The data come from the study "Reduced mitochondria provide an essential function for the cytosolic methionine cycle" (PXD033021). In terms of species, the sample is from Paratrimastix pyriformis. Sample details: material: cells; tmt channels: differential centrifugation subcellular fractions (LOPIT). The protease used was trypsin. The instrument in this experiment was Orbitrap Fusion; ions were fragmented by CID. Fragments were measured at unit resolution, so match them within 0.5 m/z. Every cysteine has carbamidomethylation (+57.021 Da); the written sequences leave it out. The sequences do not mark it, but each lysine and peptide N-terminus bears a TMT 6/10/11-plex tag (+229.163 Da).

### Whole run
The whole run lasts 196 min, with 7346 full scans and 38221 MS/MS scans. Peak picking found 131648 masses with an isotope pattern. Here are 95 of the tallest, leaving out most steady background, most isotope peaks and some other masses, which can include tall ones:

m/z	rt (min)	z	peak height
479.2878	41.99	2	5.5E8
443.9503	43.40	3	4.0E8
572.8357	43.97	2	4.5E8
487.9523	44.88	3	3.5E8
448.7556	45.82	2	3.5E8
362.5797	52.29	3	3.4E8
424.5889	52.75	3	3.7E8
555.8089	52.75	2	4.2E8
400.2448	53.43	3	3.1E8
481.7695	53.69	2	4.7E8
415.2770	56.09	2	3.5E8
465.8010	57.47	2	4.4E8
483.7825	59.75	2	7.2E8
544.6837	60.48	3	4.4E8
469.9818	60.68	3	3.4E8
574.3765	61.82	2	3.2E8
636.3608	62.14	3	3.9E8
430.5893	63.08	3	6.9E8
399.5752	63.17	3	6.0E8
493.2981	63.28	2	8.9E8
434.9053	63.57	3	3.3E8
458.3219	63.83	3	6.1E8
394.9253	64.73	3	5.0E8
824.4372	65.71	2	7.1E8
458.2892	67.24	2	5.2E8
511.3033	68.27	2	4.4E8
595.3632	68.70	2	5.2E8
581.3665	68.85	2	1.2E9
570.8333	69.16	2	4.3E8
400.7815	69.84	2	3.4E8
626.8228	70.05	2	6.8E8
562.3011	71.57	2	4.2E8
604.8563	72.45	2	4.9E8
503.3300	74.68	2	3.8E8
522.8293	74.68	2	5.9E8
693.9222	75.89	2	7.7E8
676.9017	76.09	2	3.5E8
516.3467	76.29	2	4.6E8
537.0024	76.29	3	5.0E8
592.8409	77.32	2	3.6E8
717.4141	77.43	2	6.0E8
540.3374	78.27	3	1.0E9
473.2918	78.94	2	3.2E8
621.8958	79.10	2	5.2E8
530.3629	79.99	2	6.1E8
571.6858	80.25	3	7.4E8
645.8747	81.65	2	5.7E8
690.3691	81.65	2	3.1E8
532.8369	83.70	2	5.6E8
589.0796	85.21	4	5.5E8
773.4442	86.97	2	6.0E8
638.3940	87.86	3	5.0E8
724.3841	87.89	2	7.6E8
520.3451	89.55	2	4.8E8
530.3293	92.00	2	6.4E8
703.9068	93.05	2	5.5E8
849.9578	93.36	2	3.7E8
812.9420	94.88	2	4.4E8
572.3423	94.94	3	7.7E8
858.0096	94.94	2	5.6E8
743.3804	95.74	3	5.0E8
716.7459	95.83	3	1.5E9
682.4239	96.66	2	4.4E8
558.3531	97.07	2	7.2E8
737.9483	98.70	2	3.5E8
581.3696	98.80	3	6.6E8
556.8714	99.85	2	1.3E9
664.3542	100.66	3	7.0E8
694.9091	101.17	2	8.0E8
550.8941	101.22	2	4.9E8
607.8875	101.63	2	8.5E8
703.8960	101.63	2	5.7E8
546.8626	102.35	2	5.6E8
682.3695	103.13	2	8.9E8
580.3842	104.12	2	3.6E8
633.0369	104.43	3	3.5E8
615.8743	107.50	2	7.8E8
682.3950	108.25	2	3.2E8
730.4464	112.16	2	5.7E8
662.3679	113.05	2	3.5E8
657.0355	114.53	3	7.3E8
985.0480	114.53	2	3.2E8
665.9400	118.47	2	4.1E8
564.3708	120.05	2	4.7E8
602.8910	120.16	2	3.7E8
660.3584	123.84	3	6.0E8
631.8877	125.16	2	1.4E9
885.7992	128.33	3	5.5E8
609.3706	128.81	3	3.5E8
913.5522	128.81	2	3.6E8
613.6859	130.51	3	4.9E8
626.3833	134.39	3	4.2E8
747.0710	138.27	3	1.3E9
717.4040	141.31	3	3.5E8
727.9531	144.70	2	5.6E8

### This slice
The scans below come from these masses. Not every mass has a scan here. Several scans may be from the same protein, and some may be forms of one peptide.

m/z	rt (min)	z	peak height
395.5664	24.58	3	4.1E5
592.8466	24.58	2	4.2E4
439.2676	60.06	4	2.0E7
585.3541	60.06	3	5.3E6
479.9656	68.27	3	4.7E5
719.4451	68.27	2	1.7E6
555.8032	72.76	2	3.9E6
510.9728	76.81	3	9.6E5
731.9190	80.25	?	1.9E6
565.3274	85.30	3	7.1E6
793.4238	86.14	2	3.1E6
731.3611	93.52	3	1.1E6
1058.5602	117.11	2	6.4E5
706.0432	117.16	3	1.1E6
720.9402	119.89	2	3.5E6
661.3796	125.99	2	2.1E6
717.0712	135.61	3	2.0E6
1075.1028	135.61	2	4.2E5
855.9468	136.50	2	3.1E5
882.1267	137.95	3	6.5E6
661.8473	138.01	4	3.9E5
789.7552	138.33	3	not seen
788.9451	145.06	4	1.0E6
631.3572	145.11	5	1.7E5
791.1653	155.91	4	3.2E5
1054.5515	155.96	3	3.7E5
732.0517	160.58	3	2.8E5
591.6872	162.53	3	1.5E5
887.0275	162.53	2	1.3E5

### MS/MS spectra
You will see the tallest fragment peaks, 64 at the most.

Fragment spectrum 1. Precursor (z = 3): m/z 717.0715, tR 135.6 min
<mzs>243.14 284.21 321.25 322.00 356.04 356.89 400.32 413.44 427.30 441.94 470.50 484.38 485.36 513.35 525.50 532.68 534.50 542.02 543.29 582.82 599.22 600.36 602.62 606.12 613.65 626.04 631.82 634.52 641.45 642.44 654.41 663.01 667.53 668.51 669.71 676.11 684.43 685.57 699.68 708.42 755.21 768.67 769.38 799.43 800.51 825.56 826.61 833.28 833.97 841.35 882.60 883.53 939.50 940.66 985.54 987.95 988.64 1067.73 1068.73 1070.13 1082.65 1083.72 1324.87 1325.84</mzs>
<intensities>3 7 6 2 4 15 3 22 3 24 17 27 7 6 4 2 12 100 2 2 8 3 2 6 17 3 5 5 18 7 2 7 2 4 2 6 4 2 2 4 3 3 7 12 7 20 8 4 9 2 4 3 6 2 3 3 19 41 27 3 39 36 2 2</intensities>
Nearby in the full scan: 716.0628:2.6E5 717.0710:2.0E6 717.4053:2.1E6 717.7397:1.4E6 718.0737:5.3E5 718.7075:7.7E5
Putative IDs: {"VALQALGGQPGEWEPLVR": "99%"}
From: Anaphase-promoting complex subunit 1 (PAPYR_4389, A0ABQ8UK94)
Annotated peaks:
- 356.89: b5++
- 400.32: b2+
- 413.44: b6++
- 441.94: b7++
- 470.50: b8++
- 484.38: y4+
- 513.35: b3+
- 525.50: b9-H2O++
- 534.50: b9++
- 542.02: y9++
- 634.52: y11++
- 641.45: b4+
- 642.44: b4+ 13C
- 663.01: y12++
- 676.11: b12++
- 799.43: y6+
- 800.51: y6+ 13C
- 825.56: b6+
- 826.61: b6+ 13C
- 882.60: b7+
- 883.53: b7+ 13C
- 939.50: b8+
- 940.66: b8+ 13C
- 985.54: y8+
- 1067.73: b9+
- 1068.73: b9+ 13C
- 1082.65: y9+

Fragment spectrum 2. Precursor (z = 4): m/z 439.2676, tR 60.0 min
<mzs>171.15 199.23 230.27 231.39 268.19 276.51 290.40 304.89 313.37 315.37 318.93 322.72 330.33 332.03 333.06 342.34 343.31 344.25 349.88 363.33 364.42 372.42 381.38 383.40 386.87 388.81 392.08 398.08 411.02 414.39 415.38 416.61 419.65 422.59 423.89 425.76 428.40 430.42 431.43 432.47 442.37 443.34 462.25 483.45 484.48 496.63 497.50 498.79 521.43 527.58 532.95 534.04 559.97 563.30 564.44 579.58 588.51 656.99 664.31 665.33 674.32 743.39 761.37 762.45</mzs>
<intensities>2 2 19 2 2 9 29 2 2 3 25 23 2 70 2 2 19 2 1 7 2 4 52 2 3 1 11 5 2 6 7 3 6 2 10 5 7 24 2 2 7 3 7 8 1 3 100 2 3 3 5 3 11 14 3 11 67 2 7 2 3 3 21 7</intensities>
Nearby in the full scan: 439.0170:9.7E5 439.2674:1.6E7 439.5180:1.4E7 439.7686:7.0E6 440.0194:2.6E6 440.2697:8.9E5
Putative IDs: {"LVHGKPTTWTR": "99%"}
From: EXPERA domain-containing protein (PAPYR_5629, A0ABQ8UPM5)
Annotated peaks:
- 290.40: b3++
- 315.37: a1+
- 318.93: b4++
- 332.03: b5+++
- 343.31: b1+
- 381.38: y6++
- 414.39: a2+
- 442.37: b2+
- 462.25: y3+
- 497.50: b5++
- 559.97: y7++
- 563.30: y4+
- 564.44: y4+ 13C
- 579.58: y8-H2O++ or b3+
- 588.51: y8++
- 664.31: y5+
- 665.33: y5+ 13C
- 761.37: y6+
- 762.45: y6+ 13C

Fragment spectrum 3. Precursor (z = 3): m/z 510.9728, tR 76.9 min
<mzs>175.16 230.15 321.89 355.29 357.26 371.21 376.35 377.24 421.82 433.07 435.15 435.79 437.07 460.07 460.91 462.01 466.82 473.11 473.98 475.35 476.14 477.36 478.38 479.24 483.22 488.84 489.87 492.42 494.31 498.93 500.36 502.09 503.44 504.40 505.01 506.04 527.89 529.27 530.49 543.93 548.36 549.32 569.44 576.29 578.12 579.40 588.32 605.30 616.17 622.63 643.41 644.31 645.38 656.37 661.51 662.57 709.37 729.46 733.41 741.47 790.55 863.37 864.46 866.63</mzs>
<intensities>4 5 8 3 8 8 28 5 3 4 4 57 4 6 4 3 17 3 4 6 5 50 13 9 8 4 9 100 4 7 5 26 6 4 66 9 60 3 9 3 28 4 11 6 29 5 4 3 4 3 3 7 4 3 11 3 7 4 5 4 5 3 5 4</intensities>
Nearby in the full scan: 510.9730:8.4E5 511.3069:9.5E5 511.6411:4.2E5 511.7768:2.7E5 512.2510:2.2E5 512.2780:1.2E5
Putative IDs: {"FHAGVELATK": "99%"}
From: EXPERA domain-containing protein (PAPYR_5629, A0ABQ8UPM5)
Annotated peaks:
- 321.89: b4++
- 371.21: b5++
- 376.35: y1+
- 435.79: b6++
- 473.98: y7++
- 477.36: y2+
- 478.38: y2+ 13C
- 492.42: b7++
- 505.01: p-H2O+++
- 527.89: b8++
- 530.49: y3-H2O+
- 548.36: y3+
- 549.32: y3+ 13C
- 578.12: y9++
- 661.51: y4+
- 662.57: y4+ 13C
- 741.47: b5+
- 790.55: y5+

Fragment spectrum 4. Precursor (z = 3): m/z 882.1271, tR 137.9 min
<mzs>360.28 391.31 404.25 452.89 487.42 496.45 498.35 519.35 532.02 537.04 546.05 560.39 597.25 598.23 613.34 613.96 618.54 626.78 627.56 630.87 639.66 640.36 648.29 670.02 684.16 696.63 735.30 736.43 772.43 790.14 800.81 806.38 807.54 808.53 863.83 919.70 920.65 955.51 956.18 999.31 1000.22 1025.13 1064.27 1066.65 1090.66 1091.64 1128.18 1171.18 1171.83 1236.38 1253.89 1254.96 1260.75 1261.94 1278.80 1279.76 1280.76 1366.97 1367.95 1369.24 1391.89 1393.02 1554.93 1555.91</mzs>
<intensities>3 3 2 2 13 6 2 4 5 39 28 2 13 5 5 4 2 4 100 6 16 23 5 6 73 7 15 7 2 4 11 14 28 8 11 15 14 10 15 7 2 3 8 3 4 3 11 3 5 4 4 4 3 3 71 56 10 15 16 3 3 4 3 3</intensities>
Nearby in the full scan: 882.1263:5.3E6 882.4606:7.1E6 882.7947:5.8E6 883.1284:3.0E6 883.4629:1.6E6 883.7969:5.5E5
Putative IDs: {"HMVPLPSVYIPDFIASEQSER": "99%"}
From: inositol-3-phosphate synthase (PAPYR_1227, A0ABQ8USF5)
Annotated peaks:
- 391.31: y3+
- 452.89: b6++
- 487.42: b7-H2O++
- 496.45: b7++
- 498.35: b2+
- 519.35: y4+
- 537.04: b8-H2O++
- 546.05: b8++
- 597.25: b3+
- 598.23: b3+ 13C
- 627.56: b9++
- 639.66: y11++
- 648.29: y5+
- 684.16: b10++
- 696.63: y12++
- 735.30: y6+
- 736.43: y6+ 13C
- 790.14: b12++
- 806.38: y7+
- 807.54: b5+
- 808.53: b5+ 13C
- 863.83: b13++
- 919.70: y16++ or y8+
- 955.51: b15++
- 999.31: b16++
- 1066.65: y9+
- 1090.66: b8+
- 1091.64: b8+ 13C
- 1171.18: b19++
- 1253.89: b9+
- 1254.96: b9+ 13C
- 1278.80: y11+
- 1279.76: y11+ 13C
- 1366.97: b10+
- 1367.95: b10+ 13C
- 1391.89: y12+
- 1554.93: y13+
- 1555.91: y13+ 13C

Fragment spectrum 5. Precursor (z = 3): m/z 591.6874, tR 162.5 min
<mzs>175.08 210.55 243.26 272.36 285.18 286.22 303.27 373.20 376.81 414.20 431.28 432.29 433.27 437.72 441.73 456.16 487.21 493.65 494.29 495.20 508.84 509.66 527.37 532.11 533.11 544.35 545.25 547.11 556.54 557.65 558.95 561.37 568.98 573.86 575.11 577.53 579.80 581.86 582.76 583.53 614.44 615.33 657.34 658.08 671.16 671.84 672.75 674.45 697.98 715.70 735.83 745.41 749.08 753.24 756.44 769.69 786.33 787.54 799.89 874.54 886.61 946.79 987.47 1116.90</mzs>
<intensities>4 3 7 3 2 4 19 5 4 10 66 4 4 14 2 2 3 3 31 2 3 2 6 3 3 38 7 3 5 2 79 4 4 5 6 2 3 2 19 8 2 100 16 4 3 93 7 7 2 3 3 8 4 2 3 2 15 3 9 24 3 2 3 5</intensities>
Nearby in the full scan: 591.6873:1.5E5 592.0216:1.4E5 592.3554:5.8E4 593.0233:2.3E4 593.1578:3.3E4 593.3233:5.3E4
Putative IDs: {"AFLLAELELLQQR": "99%"}
From: Ankyrin repeat protein (PAPYR_3540, A0ABQ8ULU4)
Annotated peaks:
- 175.08: y1+
- 285.18: y2-H2O+
- 303.27: y2+
- 414.20: y3-NH3+
- 431.28: y3+
- 432.29: y3+ 13C
- 437.72: b6++
- 494.29: b7++
- 544.35: y4+
- 545.25: y4+ 13C
- 558.95: b8++
- 561.37: b3+
- 615.33: b9++
- 657.34: y5+
- 671.84: b10++
- 674.45: b4+
- 745.41: b5+
- 786.33: y6+
- 799.89: b12++
- 874.54: b6+

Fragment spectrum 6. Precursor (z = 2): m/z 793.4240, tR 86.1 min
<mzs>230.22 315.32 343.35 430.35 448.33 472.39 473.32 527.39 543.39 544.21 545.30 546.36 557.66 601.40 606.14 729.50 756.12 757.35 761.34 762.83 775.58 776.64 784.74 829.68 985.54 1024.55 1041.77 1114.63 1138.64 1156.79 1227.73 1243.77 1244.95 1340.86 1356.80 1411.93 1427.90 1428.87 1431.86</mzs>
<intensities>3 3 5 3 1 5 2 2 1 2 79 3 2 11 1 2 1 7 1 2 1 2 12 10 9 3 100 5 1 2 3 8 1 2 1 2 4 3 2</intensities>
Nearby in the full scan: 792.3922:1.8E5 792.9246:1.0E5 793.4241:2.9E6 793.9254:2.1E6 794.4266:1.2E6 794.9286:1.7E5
Putative IDs: {"ISDPN(deam)NNELLAR": "85%", "ISDPNNN(deam)ELLAR": "10%"}
From: EXPERA domain-containing protein (PAPYR_5629, A0ABQ8UPM5)
Annotated peaks, assuming the first:
- 315.32: a1+
- 343.35: b1+
- 430.35: b2+
- 472.39: y4+
- 527.39: b3-H2O+
- 545.30: b3+
- 546.36: b3+ 13C
- 601.40: y5+
- 757.35: b5+
- 784.74: p-H2O++
- 829.68: y7+
- 985.54: b7+
- 1024.55: y9-NH3+
- 1041.77: y9+
- 1114.63: b8+
- 1138.64: y10-H2O+
- 1227.73: b9+
- 1243.77: y11+
- 1244.95: y11+ 13C
- 1340.86: b10+
- 1411.93: b11+

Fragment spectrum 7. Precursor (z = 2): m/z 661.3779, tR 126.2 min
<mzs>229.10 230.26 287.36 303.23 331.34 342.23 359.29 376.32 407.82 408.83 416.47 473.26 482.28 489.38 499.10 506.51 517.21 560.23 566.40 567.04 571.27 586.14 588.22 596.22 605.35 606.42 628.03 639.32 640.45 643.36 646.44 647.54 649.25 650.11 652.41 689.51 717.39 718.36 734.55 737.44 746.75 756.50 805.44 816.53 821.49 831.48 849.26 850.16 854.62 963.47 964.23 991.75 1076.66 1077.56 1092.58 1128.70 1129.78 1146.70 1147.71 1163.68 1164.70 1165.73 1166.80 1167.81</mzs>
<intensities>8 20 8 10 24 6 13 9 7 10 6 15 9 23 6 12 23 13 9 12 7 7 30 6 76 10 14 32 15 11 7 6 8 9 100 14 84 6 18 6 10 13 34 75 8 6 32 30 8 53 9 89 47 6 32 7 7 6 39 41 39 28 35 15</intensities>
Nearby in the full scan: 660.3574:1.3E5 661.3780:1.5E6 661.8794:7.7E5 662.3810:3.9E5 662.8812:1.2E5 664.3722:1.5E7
Putative IDs: {"TWAEVFLAR": "99%"}
From: Anaphase-promoting complex subunit 1 (PAPYR_4389, A0ABQ8UK94)
Annotated peaks:
- 229.10: y2-NH3+
- 303.23: a1+ or y5++
- 331.34: b1+
- 342.23: y3-NH3+
- 359.29: y3+
- 489.38: a2+
- 506.51: y4+
- 517.21: b2+
- 560.23: a3+
- 588.22: b3+
- 605.35: y5+
- 606.42: y5+ 13C
- 652.41: p-H2O++
- 717.39: b4+
- 718.36: b4+ 13C
- 734.55: y6+
- 805.44: y7+
- 816.53: b5+
- 963.47: b6+
- 991.75: y8+
- 1076.66: b7+
- 1077.56: b7+ 13C
- 1129.78: b8-H2O+
- 1147.71: b8+

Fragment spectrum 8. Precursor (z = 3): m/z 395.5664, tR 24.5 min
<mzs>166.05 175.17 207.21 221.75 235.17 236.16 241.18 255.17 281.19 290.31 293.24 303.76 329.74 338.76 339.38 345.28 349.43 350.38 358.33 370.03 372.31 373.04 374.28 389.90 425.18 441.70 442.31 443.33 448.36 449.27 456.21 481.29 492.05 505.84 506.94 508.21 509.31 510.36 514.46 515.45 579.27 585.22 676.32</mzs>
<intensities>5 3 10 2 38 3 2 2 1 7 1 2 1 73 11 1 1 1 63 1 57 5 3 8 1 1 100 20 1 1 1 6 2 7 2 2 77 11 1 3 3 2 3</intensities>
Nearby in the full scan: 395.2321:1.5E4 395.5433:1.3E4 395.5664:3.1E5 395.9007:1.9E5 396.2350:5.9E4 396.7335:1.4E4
Putative IDs: {"AAHPHPAVR": "99%"}
From: Ankyrin repeat protein (PAPYR_3540, A0ABQ8ULU4)
Annotated peaks:
- 175.17: y1+
- 255.17: b3++
- 290.31: y5++
- 303.76: b4++
- 338.76: y6++
- 372.31: b2+ or b5++
- 389.90: p-H2O+++
- 442.31: y4+
- 443.33: y4+ 13C
- 481.29: a3+
- 505.84: b8++
- 509.31: b3+
- 510.36: b3+ 13C
- 579.27: y5+
- 676.32: y6+

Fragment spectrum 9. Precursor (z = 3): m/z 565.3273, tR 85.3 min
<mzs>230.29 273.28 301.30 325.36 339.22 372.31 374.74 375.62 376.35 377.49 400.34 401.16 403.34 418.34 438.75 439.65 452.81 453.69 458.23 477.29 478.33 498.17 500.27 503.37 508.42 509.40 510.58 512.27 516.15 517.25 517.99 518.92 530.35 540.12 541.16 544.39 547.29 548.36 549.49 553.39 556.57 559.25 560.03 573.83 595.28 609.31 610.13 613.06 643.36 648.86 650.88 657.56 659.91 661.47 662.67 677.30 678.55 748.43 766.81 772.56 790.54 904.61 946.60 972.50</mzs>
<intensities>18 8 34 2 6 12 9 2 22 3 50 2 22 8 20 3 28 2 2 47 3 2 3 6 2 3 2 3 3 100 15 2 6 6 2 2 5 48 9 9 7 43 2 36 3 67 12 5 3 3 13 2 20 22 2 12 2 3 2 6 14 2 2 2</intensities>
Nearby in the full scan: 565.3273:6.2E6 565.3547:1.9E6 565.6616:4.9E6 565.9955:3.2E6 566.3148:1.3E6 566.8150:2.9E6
Compared with scan 3, this peptide measures about 163.06 Da heavier. The peaks in common include that scan's y1+, y2+, y3+, y4+ and y5+. Moved by the same mass, divided by the ion's charge: scan 3's b4++ to 403.34 (b5++ here), b5+ to 904.61 (b6+ here), b5++ to 452.81 (b6++ here), b6++ to 517.25 (b7++ here), b7++ to 573.83 (b8++ here).
Putative IDs: {"YFHAGVELATK": "99%"}
From: EXPERA domain-containing protein (PAPYR_5629, A0ABQ8UPM5)
Annotated peaks:
- 339.22: b3++
- 374.74: b4++
- 376.35: y1+
- 377.49: y1+ 13C
- 403.34: b5++
- 452.81: b6++
- 477.29: y2+
- 478.33: y2+ 13C
- 509.40: y8++
- 512.27: a2+
- 517.25: b7++
- 530.35: y3-H2O+
- 548.36: y3+
- 549.49: y3+ 13C
- 559.25: p-H2O+++
- 573.83: b8++
- 609.31: b9++
- 650.88: b10-H2O++
- 659.91: b10++
- 661.47: y4+
- 662.67: y4+ 13C
- 677.30: b3+
- 748.43: b4+
- 790.54: y5+
- 904.61: b6+
- 946.60: y7+

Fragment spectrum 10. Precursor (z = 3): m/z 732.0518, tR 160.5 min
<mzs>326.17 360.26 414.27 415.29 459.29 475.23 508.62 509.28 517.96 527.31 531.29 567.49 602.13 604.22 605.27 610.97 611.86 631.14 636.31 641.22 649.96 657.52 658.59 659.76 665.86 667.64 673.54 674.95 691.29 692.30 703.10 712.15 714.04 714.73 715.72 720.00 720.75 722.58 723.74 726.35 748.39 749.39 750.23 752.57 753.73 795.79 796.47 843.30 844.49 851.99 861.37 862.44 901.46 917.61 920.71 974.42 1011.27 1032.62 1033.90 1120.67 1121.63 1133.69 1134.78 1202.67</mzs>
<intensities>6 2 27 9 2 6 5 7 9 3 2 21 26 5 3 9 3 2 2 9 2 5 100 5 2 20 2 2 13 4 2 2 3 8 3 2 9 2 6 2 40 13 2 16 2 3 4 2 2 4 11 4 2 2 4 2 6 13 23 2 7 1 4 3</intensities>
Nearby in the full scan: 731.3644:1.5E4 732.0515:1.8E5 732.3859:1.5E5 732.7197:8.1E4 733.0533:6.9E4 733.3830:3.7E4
Putative IDs: {"M(ox)LSWATVVSLLGSEDNAR": "90%"}
From: Membrane bound O-acyl transferase family protein (PAPYR_6822, A0ABQ8ULN4)
Annotated peaks:
- 475.23: y4+
- 517.96: b7++
- 531.29: y10++
- 567.49: b8++
- 602.13: b9-H2O++
- 604.22: y5+
- 610.97: b9++
- 658.59: b10-H2O++
- 667.64: b10++
- 691.29: y6+
- 692.30: y6+ 13C
- 748.39: y7+
- 749.39: y7+ 13C
- 752.57: b12++
- 861.37: y8+
- 862.44: y8+ 13C
- 974.42: y9+
- 1202.67: b9-H2O+

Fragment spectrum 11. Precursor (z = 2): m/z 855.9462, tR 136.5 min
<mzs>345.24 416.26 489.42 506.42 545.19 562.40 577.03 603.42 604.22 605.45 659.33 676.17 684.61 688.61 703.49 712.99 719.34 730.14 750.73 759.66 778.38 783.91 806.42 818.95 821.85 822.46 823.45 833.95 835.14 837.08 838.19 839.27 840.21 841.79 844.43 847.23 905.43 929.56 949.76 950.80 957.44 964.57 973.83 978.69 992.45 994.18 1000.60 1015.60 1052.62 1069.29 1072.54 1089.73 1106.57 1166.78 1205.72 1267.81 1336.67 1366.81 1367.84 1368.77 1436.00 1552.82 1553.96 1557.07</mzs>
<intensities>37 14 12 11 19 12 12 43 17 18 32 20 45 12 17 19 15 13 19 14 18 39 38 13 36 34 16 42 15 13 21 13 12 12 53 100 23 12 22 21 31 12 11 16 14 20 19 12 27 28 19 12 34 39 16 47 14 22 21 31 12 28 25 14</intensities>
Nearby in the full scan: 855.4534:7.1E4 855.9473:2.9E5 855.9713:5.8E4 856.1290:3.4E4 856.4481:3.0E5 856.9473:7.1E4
Putative IDs: {"DVTNFWNVMVTR": "99%"}
From: Membrane bound O-acyl transferase family protein (PAPYR_6822, A0ABQ8ULN4)
Annotated peaks:
- 345.24: b1+
- 416.26: a2+
- 506.42: y4+
- 545.19: b3+
- 605.45: y5+
- 659.33: b4+
- 719.34: y6+
- 778.38: a5+
- 806.42: b5+
- 847.23: p-H2O++
- 905.43: y7+
- 992.45: b6+
- 1052.62: y8+
- 1106.57: b7+
- 1166.78: y9+
- 1205.72: b8+
- 1267.81: y10+
- 1336.67: b9+
- 1366.81: y11+
- 1367.84: y11+ 13C

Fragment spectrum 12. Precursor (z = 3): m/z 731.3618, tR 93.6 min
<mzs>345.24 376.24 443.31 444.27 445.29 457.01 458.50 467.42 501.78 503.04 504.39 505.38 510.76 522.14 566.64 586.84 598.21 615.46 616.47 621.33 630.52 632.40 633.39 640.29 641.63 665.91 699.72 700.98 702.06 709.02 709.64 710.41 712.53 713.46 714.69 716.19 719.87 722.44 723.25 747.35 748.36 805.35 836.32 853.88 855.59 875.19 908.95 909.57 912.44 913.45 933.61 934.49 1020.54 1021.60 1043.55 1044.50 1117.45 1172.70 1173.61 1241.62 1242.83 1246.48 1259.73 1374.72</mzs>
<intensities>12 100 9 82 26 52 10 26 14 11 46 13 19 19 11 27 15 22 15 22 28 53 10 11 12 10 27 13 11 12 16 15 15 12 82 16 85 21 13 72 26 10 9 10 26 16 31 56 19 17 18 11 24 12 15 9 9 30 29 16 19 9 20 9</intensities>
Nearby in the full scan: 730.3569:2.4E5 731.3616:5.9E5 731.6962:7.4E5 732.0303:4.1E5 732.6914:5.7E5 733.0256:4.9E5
Putative IDs: {"DVPGQEGMESWDQQK": "99%"}
From: Translation machinery-associated protein 46 (PAPYR_2783, A0ABQ8UT89)
Annotated peaks:
- 345.24: b1+
- 376.24: y1+
- 444.27: b2+
- 445.29: b2+ 13C
- 457.01: b7++
- 467.42: y5++
- 504.39: y2+
- 505.38: y2+ 13C
- 510.76: y6++
- 586.84: b9++
- 621.33: b10-H2O++
- 630.52: b10++
- 632.40: y3+
- 633.39: y3+ 13C
- 714.69: b11-H2O++
- 747.35: y4+
- 748.36: y4+ 13C
- 855.59: b6+
- 875.19: y13++
- 908.95: b14++
- 912.44: b7+
- 933.61: y5+
- 934.49: y5+ 13C
- 1020.54: y6+
- 1021.60: y6+ 13C
- 1043.55: b8+
- 1044.50: b8+ 13C
- 1172.70: b9+
- 1241.62: b10-H2O+
- 1259.73: b10+

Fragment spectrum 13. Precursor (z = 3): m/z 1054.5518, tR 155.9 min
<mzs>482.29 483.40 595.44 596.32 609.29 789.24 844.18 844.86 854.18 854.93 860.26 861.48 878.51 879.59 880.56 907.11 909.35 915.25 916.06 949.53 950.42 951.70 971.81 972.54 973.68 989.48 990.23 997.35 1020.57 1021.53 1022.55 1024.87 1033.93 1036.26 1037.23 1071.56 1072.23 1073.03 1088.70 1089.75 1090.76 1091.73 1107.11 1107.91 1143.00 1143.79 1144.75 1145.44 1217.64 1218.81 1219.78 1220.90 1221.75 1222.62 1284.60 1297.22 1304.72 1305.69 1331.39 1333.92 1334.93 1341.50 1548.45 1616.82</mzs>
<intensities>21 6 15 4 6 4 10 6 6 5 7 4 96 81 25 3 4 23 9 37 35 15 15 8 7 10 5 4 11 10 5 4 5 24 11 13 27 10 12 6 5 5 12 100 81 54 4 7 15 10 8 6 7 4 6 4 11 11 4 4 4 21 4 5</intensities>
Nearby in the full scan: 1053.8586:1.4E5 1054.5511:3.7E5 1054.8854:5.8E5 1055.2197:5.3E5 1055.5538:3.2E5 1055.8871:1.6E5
Putative IDs: {"AACGTVAEVESPDVAAALEAAAPDALPLPR": "99%"}
From: Anaphase-promoting complex subunit 1 (PAPYR_4389, A0ABQ8UK94)
Annotated peaks:
- 482.29: y4+
- 483.40: y4+ 13C
- 595.44: y5+
- 596.32: y5+ 13C
- 844.18: b15++
- 878.51: y8+
- 915.25: b17++
- 949.53: y9+
- 971.81: b18++
- 989.48: b8+
- 1020.57: y10+
- 1036.26: b19++
- 1071.56: b20++
- 1088.70: b9+
- 1089.75: b9+ 13C
- 1091.73: y11+
- 1107.11: b21++
- 1143.00: b22++
- 1217.64: b10+
- 1218.81: b10+ 13C
- 1304.72: b11+

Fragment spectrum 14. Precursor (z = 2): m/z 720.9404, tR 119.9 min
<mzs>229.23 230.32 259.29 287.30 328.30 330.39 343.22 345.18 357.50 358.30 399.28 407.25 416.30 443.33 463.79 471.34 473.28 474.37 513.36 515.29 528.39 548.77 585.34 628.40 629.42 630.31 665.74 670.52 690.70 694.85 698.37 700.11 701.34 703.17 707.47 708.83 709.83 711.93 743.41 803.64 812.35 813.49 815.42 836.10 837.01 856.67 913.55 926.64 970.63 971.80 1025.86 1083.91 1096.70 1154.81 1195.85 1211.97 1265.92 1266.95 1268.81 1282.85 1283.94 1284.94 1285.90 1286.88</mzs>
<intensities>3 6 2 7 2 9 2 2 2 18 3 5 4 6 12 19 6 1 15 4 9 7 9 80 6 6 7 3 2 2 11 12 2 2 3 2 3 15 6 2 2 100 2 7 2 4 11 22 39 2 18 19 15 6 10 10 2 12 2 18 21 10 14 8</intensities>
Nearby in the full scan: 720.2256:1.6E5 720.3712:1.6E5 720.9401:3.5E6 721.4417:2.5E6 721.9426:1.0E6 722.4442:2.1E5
Putative IDs: {"GALGGLDLVAVAR": "99%"}
From: Anaphase-promoting complex subunit 1 (PAPYR_4389, A0ABQ8UK94)
Annotated peaks:
- 229.23: y2-NH3+
- 259.29: a1+
- 287.30: b1+
- 328.30: y3-NH3+
- 330.39: a2+
- 345.18: y3+
- 358.30: b2+
- 399.28: y4-NH3+
- 416.30: y4+
- 443.33: a3+
- 471.34: b3+
- 515.29: y5+
- 528.39: b4+
- 585.34: b5+
- 628.40: y6+
- 629.42: y6+ 13C
- 670.52: a6+
- 698.37: b6+
- 711.93: p-H2O++
- 743.41: y7+
- 813.49: b7+
- 856.67: y8+
- 913.55: y9+
- 926.64: b8+
- 970.63: y10+
- 971.80: y10+ 13C
- 1096.70: b10+
- 1154.81: y12+
- 1195.85: b11+
- 1266.95: b12+

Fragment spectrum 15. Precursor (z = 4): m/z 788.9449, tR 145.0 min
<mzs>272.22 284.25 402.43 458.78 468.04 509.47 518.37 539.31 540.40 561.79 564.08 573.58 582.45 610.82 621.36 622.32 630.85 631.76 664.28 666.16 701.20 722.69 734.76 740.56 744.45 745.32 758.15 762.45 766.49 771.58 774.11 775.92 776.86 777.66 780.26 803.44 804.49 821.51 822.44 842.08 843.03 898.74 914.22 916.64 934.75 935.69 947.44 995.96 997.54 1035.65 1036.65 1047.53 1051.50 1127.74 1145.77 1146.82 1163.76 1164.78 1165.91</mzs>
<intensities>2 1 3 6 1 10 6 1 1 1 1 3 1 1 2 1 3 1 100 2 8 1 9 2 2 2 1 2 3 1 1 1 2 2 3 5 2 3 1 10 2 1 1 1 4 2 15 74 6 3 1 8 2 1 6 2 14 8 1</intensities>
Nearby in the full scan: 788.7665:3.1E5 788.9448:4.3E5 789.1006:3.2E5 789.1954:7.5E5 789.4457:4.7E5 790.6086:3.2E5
Putative IDs: {"DIYISLTQPPLPAIPFHFRPDEK": "99%"}
From: EXPERA domain-containing protein (PAPYR_5629, A0ABQ8UPM5)
Annotated peaks:
- 621.36: b3+
- 622.32: b3+ 13C
- 664.28: y15+++
- 734.76: b4+ or y17-H2O+++
- 803.44: b5-H2O+
- 804.49: b5-H2O+ 13C
- 821.51: b5+
- 822.44: b5+ 13C
- 842.08: y12++
- 934.75: b6+
- 935.69: b6+ 13C
- 947.44: y14++
- 995.96: y15++
- 1035.65: b7+
- 1036.65: b7+ 13C
- 1145.77: b8-H2O+
- 1163.76: b8+
- 1164.78: b8+ 13C

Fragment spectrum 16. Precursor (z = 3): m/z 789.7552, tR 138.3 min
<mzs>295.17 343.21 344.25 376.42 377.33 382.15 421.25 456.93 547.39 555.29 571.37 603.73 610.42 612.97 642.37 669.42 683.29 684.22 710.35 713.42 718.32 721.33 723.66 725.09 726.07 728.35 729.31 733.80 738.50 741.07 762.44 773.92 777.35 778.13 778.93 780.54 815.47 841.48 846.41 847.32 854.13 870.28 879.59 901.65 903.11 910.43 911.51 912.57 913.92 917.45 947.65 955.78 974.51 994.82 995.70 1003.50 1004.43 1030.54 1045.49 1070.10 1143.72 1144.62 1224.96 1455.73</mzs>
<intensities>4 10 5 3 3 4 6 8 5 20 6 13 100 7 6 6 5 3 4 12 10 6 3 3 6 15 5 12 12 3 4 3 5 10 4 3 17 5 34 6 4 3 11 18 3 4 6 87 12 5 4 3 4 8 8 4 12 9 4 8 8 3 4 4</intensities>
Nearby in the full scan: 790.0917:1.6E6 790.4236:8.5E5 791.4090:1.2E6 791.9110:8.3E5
Putative IDs: {"IEVAAAGAPGSALEYQPFHPL": "99%"}
From: inositol-3-phosphate synthase (PAPYR_1227, A0ABQ8USF5)
Annotated peaks:
- 343.21: b1+
- 571.37: b3+
- 610.42: y5+
- 612.97: b12++
- 669.42: b13++
- 713.42: b5+
- 725.09: b14-H2O++
- 728.35: y13++
- 733.80: b14++
- 738.50: y6+
- 815.47: b15++
- 841.48: b7+
- 879.59: b16++
- 901.65: y7+
- 912.57: b8+
- 1004.43: y20-H2O++ or y20-NH3++
- 1030.54: y8+
- 1070.10: b19++
- 1143.72: y9+
- 1144.62: y9+ 13C
- 1455.73: y13+

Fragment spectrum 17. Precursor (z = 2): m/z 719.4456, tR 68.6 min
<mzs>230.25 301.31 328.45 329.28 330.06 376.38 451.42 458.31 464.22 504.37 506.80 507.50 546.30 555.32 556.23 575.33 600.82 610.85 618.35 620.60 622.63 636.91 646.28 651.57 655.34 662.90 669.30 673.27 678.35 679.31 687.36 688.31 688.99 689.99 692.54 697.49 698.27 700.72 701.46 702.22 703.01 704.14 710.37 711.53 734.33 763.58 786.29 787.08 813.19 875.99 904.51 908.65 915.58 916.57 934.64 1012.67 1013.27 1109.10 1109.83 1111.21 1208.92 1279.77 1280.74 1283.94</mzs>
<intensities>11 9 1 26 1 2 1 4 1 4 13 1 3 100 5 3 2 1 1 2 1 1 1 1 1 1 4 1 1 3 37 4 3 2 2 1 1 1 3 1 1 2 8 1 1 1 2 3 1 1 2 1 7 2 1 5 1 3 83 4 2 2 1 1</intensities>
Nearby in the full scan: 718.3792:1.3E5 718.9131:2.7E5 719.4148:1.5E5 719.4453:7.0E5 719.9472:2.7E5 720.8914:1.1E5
Putative IDs: {"VPPPATAAGAK": "95%"}
From: Membrane bound O-acyl transferase family protein (PAPYR_6822, A0ABQ8ULN4)
Annotated peaks:
- 301.31: a1+
- 329.28: b1+
- 458.31: y8++
- 504.37: y3+
- 506.80: y9++
- 546.30: y10-H2O++
- 555.32: y10++
- 575.33: y4+
- 915.58: y8+
- 1012.67: y9+
- 1109.83: y10+

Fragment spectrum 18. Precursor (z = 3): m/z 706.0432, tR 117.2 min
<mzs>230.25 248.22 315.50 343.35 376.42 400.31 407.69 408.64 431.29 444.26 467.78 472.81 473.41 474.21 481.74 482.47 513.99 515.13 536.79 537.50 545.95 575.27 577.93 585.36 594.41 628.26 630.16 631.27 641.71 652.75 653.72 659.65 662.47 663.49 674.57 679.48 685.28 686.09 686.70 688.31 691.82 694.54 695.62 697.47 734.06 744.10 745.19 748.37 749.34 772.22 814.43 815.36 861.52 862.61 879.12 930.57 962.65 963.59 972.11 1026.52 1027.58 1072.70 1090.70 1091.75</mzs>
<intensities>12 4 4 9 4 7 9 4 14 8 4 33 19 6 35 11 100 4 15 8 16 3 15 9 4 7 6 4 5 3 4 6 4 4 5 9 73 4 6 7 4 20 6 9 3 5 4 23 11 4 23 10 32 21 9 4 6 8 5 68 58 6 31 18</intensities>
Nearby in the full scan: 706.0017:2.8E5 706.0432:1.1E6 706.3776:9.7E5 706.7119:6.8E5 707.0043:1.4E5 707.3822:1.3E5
Putative IDs: {"LELYLTQPDPSPESAAR": "99%"}
From: Cap-specific mRNA (nucleoside-2'-O-)-methyltransferase 2 (PAPYR_7703, A0ABQ8UHI6)
Annotated peaks:
- 343.35: b1+
- 407.69: y8++
- 431.29: b5++
- 444.26: a2+
- 513.99: y10++
- 545.95: b7++
- 577.93: y11++
- 585.36: b3+
- 594.41: b8++
- 628.26: y12++
- 685.28: y13++
- 744.10: b11++
- 748.37: b4+
- 749.34: b4+ 13C
- 814.43: y8+
- 815.36: y8+ 13C
- 861.52: b5+
- 862.61: b5+ 13C
- 1026.52: y10+
- 1072.70: b7-H2O+
- 1090.70: b7+
- 1091.75: b7+ 13C

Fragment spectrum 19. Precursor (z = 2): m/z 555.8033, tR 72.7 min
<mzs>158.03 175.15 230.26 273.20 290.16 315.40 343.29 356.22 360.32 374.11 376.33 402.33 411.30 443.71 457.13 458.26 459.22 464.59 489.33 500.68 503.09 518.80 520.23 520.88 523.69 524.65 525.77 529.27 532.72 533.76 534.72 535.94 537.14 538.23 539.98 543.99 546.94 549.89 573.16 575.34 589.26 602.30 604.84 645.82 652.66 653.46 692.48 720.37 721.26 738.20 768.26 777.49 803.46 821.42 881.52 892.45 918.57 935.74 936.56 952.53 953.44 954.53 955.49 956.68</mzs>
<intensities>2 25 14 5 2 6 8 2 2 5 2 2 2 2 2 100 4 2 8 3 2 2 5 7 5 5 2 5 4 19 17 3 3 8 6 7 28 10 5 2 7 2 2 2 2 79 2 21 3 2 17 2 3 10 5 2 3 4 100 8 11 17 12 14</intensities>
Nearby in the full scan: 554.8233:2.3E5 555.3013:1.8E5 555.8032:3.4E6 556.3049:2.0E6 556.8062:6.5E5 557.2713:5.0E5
Putative IDs: {"IDVYTDR": "75%"}
From: Translation machinery-associated protein 46 (PAPYR_2783, A0ABQ8UT89), if the peptide is right
Annotated peaks:
- 158.03: y1-NH3+
- 175.15: y1+
- 273.20: y2-NH3+
- 290.16: y2+
- 315.40: a1+
- 343.29: b1+
- 374.11: y3-NH3+
- 458.26: b2+
- 459.22: b2+ 13C
- 529.27: a3+
- 546.94: p-H2O++
- 653.46: y5+
- 692.48: a4+
- 720.37: b4+
- 721.26: b4+ 13C
- 768.26: y6+
- 803.46: b5-H2O+
- 821.42: b5+
- 918.57: b6-H2O+
- 936.56: b6+

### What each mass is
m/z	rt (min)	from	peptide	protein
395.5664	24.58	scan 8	AAHPHPAVR	Ankyrin repeat protein (A0ABQ8ULU4)
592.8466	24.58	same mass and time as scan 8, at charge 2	AAHPHPAVR	Ankyrin repeat protein (A0ABQ8ULU4)
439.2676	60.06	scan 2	LVHGKPTTWTR	EXPERA domain-containing protein (A0ABQ8UPM5)
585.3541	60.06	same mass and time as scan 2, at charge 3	LVHGKPTTWTR	EXPERA domain-containing protein (A0ABQ8UPM5)
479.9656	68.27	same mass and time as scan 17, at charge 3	VPPPATAAGAK	Membrane bound O-acyl transferase family protein (A0ABQ8ULN4)
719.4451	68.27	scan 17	VPPPATAAGAK	Membrane bound O-acyl transferase family protein (A0ABQ8ULN4)
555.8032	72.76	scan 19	IDVYTDR (uncertain)	Translation machinery-associated protein 46 (A0ABQ8UT89), if the peptide is right
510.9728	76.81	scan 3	FHAGVELATK	EXPERA domain-containing protein (A0ABQ8UPM5)
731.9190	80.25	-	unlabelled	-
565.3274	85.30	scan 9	YFHAGVELATK	EXPERA domain-containing protein (A0ABQ8UPM5)
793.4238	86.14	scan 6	ISDPN(deam)NNELLAR (site uncertain)	EXPERA domain-containing protein (A0ABQ8UPM5)
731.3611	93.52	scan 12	DVPGQEGMESWDQQK	Translation machinery-associated protein 46 (A0ABQ8UT89)
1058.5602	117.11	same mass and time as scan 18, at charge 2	LELYLTQPDPSPESAAR	Cap-specific mRNA (nucleoside-2'-O-)-methyltransferase 2 (A0ABQ8UHI6)
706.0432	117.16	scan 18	LELYLTQPDPSPESAAR	Cap-specific mRNA (nucleoside-2'-O-)-methyltransferase 2 (A0ABQ8UHI6)
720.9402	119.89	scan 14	GALGGLDLVAVAR	Anaphase-promoting complex subunit 1 (A0ABQ8UK94)
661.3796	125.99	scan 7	TWAEVFLAR	Anaphase-promoting complex subunit 1 (A0ABQ8UK94)
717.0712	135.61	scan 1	VALQALGGQPGEWEPLVR	Anaphase-promoting complex subunit 1 (A0ABQ8UK94)
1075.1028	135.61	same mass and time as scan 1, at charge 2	VALQALGGQPGEWEPLVR	Anaphase-promoting complex subunit 1 (A0ABQ8UK94)
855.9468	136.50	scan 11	DVTNFWNVMVTR	Membrane bound O-acyl transferase family protein (A0ABQ8ULN4)
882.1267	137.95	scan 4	HMVPLPSVYIPDFIASEQSER	inositol-3-phosphate synthase (A0ABQ8USF5)
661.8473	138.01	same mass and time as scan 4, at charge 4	HMVPLPSVYIPDFIASEQSER	inositol-3-phosphate synthase (A0ABQ8USF5)
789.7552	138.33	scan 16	IEVAAAGAPGSALEYQPFHPL	inositol-3-phosphate synthase (A0ABQ8USF5)
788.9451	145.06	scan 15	DIYISLTQPPLPAIPFHFRPDEK	EXPERA domain-containing protein (A0ABQ8UPM5)
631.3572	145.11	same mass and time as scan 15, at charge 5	DIYISLTQPPLPAIPFHFRPDEK	EXPERA domain-containing protein (A0ABQ8UPM5)
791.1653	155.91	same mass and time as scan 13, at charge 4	AACGTVAEVESPDVAAALEAAAPDALPLPR	Anaphase-promoting complex subunit 1 (A0ABQ8UK94)
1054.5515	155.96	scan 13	AACGTVAEVESPDVAAALEAAAPDALPLPR	Anaphase-promoting complex subunit 1 (A0ABQ8UK94)
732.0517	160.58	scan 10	M(ox)LSWATVVSLLGSEDNAR	Membrane bound O-acyl transferase family protein (A0ABQ8ULN4)
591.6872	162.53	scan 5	AFLLAELELLQQR	Ankyrin repeat protein (A0ABQ8ULU4)
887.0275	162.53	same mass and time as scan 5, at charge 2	AFLLAELELLQQR	Ankyrin repeat protein (A0ABQ8ULU4)

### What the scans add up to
- Scans 1, 7, 13 and 14: 4 peptides of Anaphase-promoting complex subunit 1 (PAPYR_4389, A0ABQ8UK94). These scans cover residues 364-393, 530-547, 649-657 and 922-934 of its 1837 residues.
- Scans 2, 3, 6, 9 and 15: 5 peptides of EXPERA domain-containing protein (PAPYR_5629, A0ABQ8UPM5). These scans cover residues 32-42, 46-68, 111-121 and 149-160 of its 297 residues.
- Scans 4 and 16: 2 peptides of inositol-3-phosphate synthase (PAPYR_1227, A0ABQ8USF5). These scans cover residues 167-187 and 441-461 of its 530 residues.
- Scans 5 and 8: 2 peptides of Ankyrin repeat protein (PAPYR_3540, A0ABQ8ULU4). These scans cover residues 172-184 and 427-435 of its 692 residues.
- Scans 10, 11 and 17: 3 peptides of Membrane bound O-acyl transferase family protein (PAPYR_6822, A0ABQ8ULN4). These scans cover residues 1-18, 199-209 and 366-377 of its 539 residues.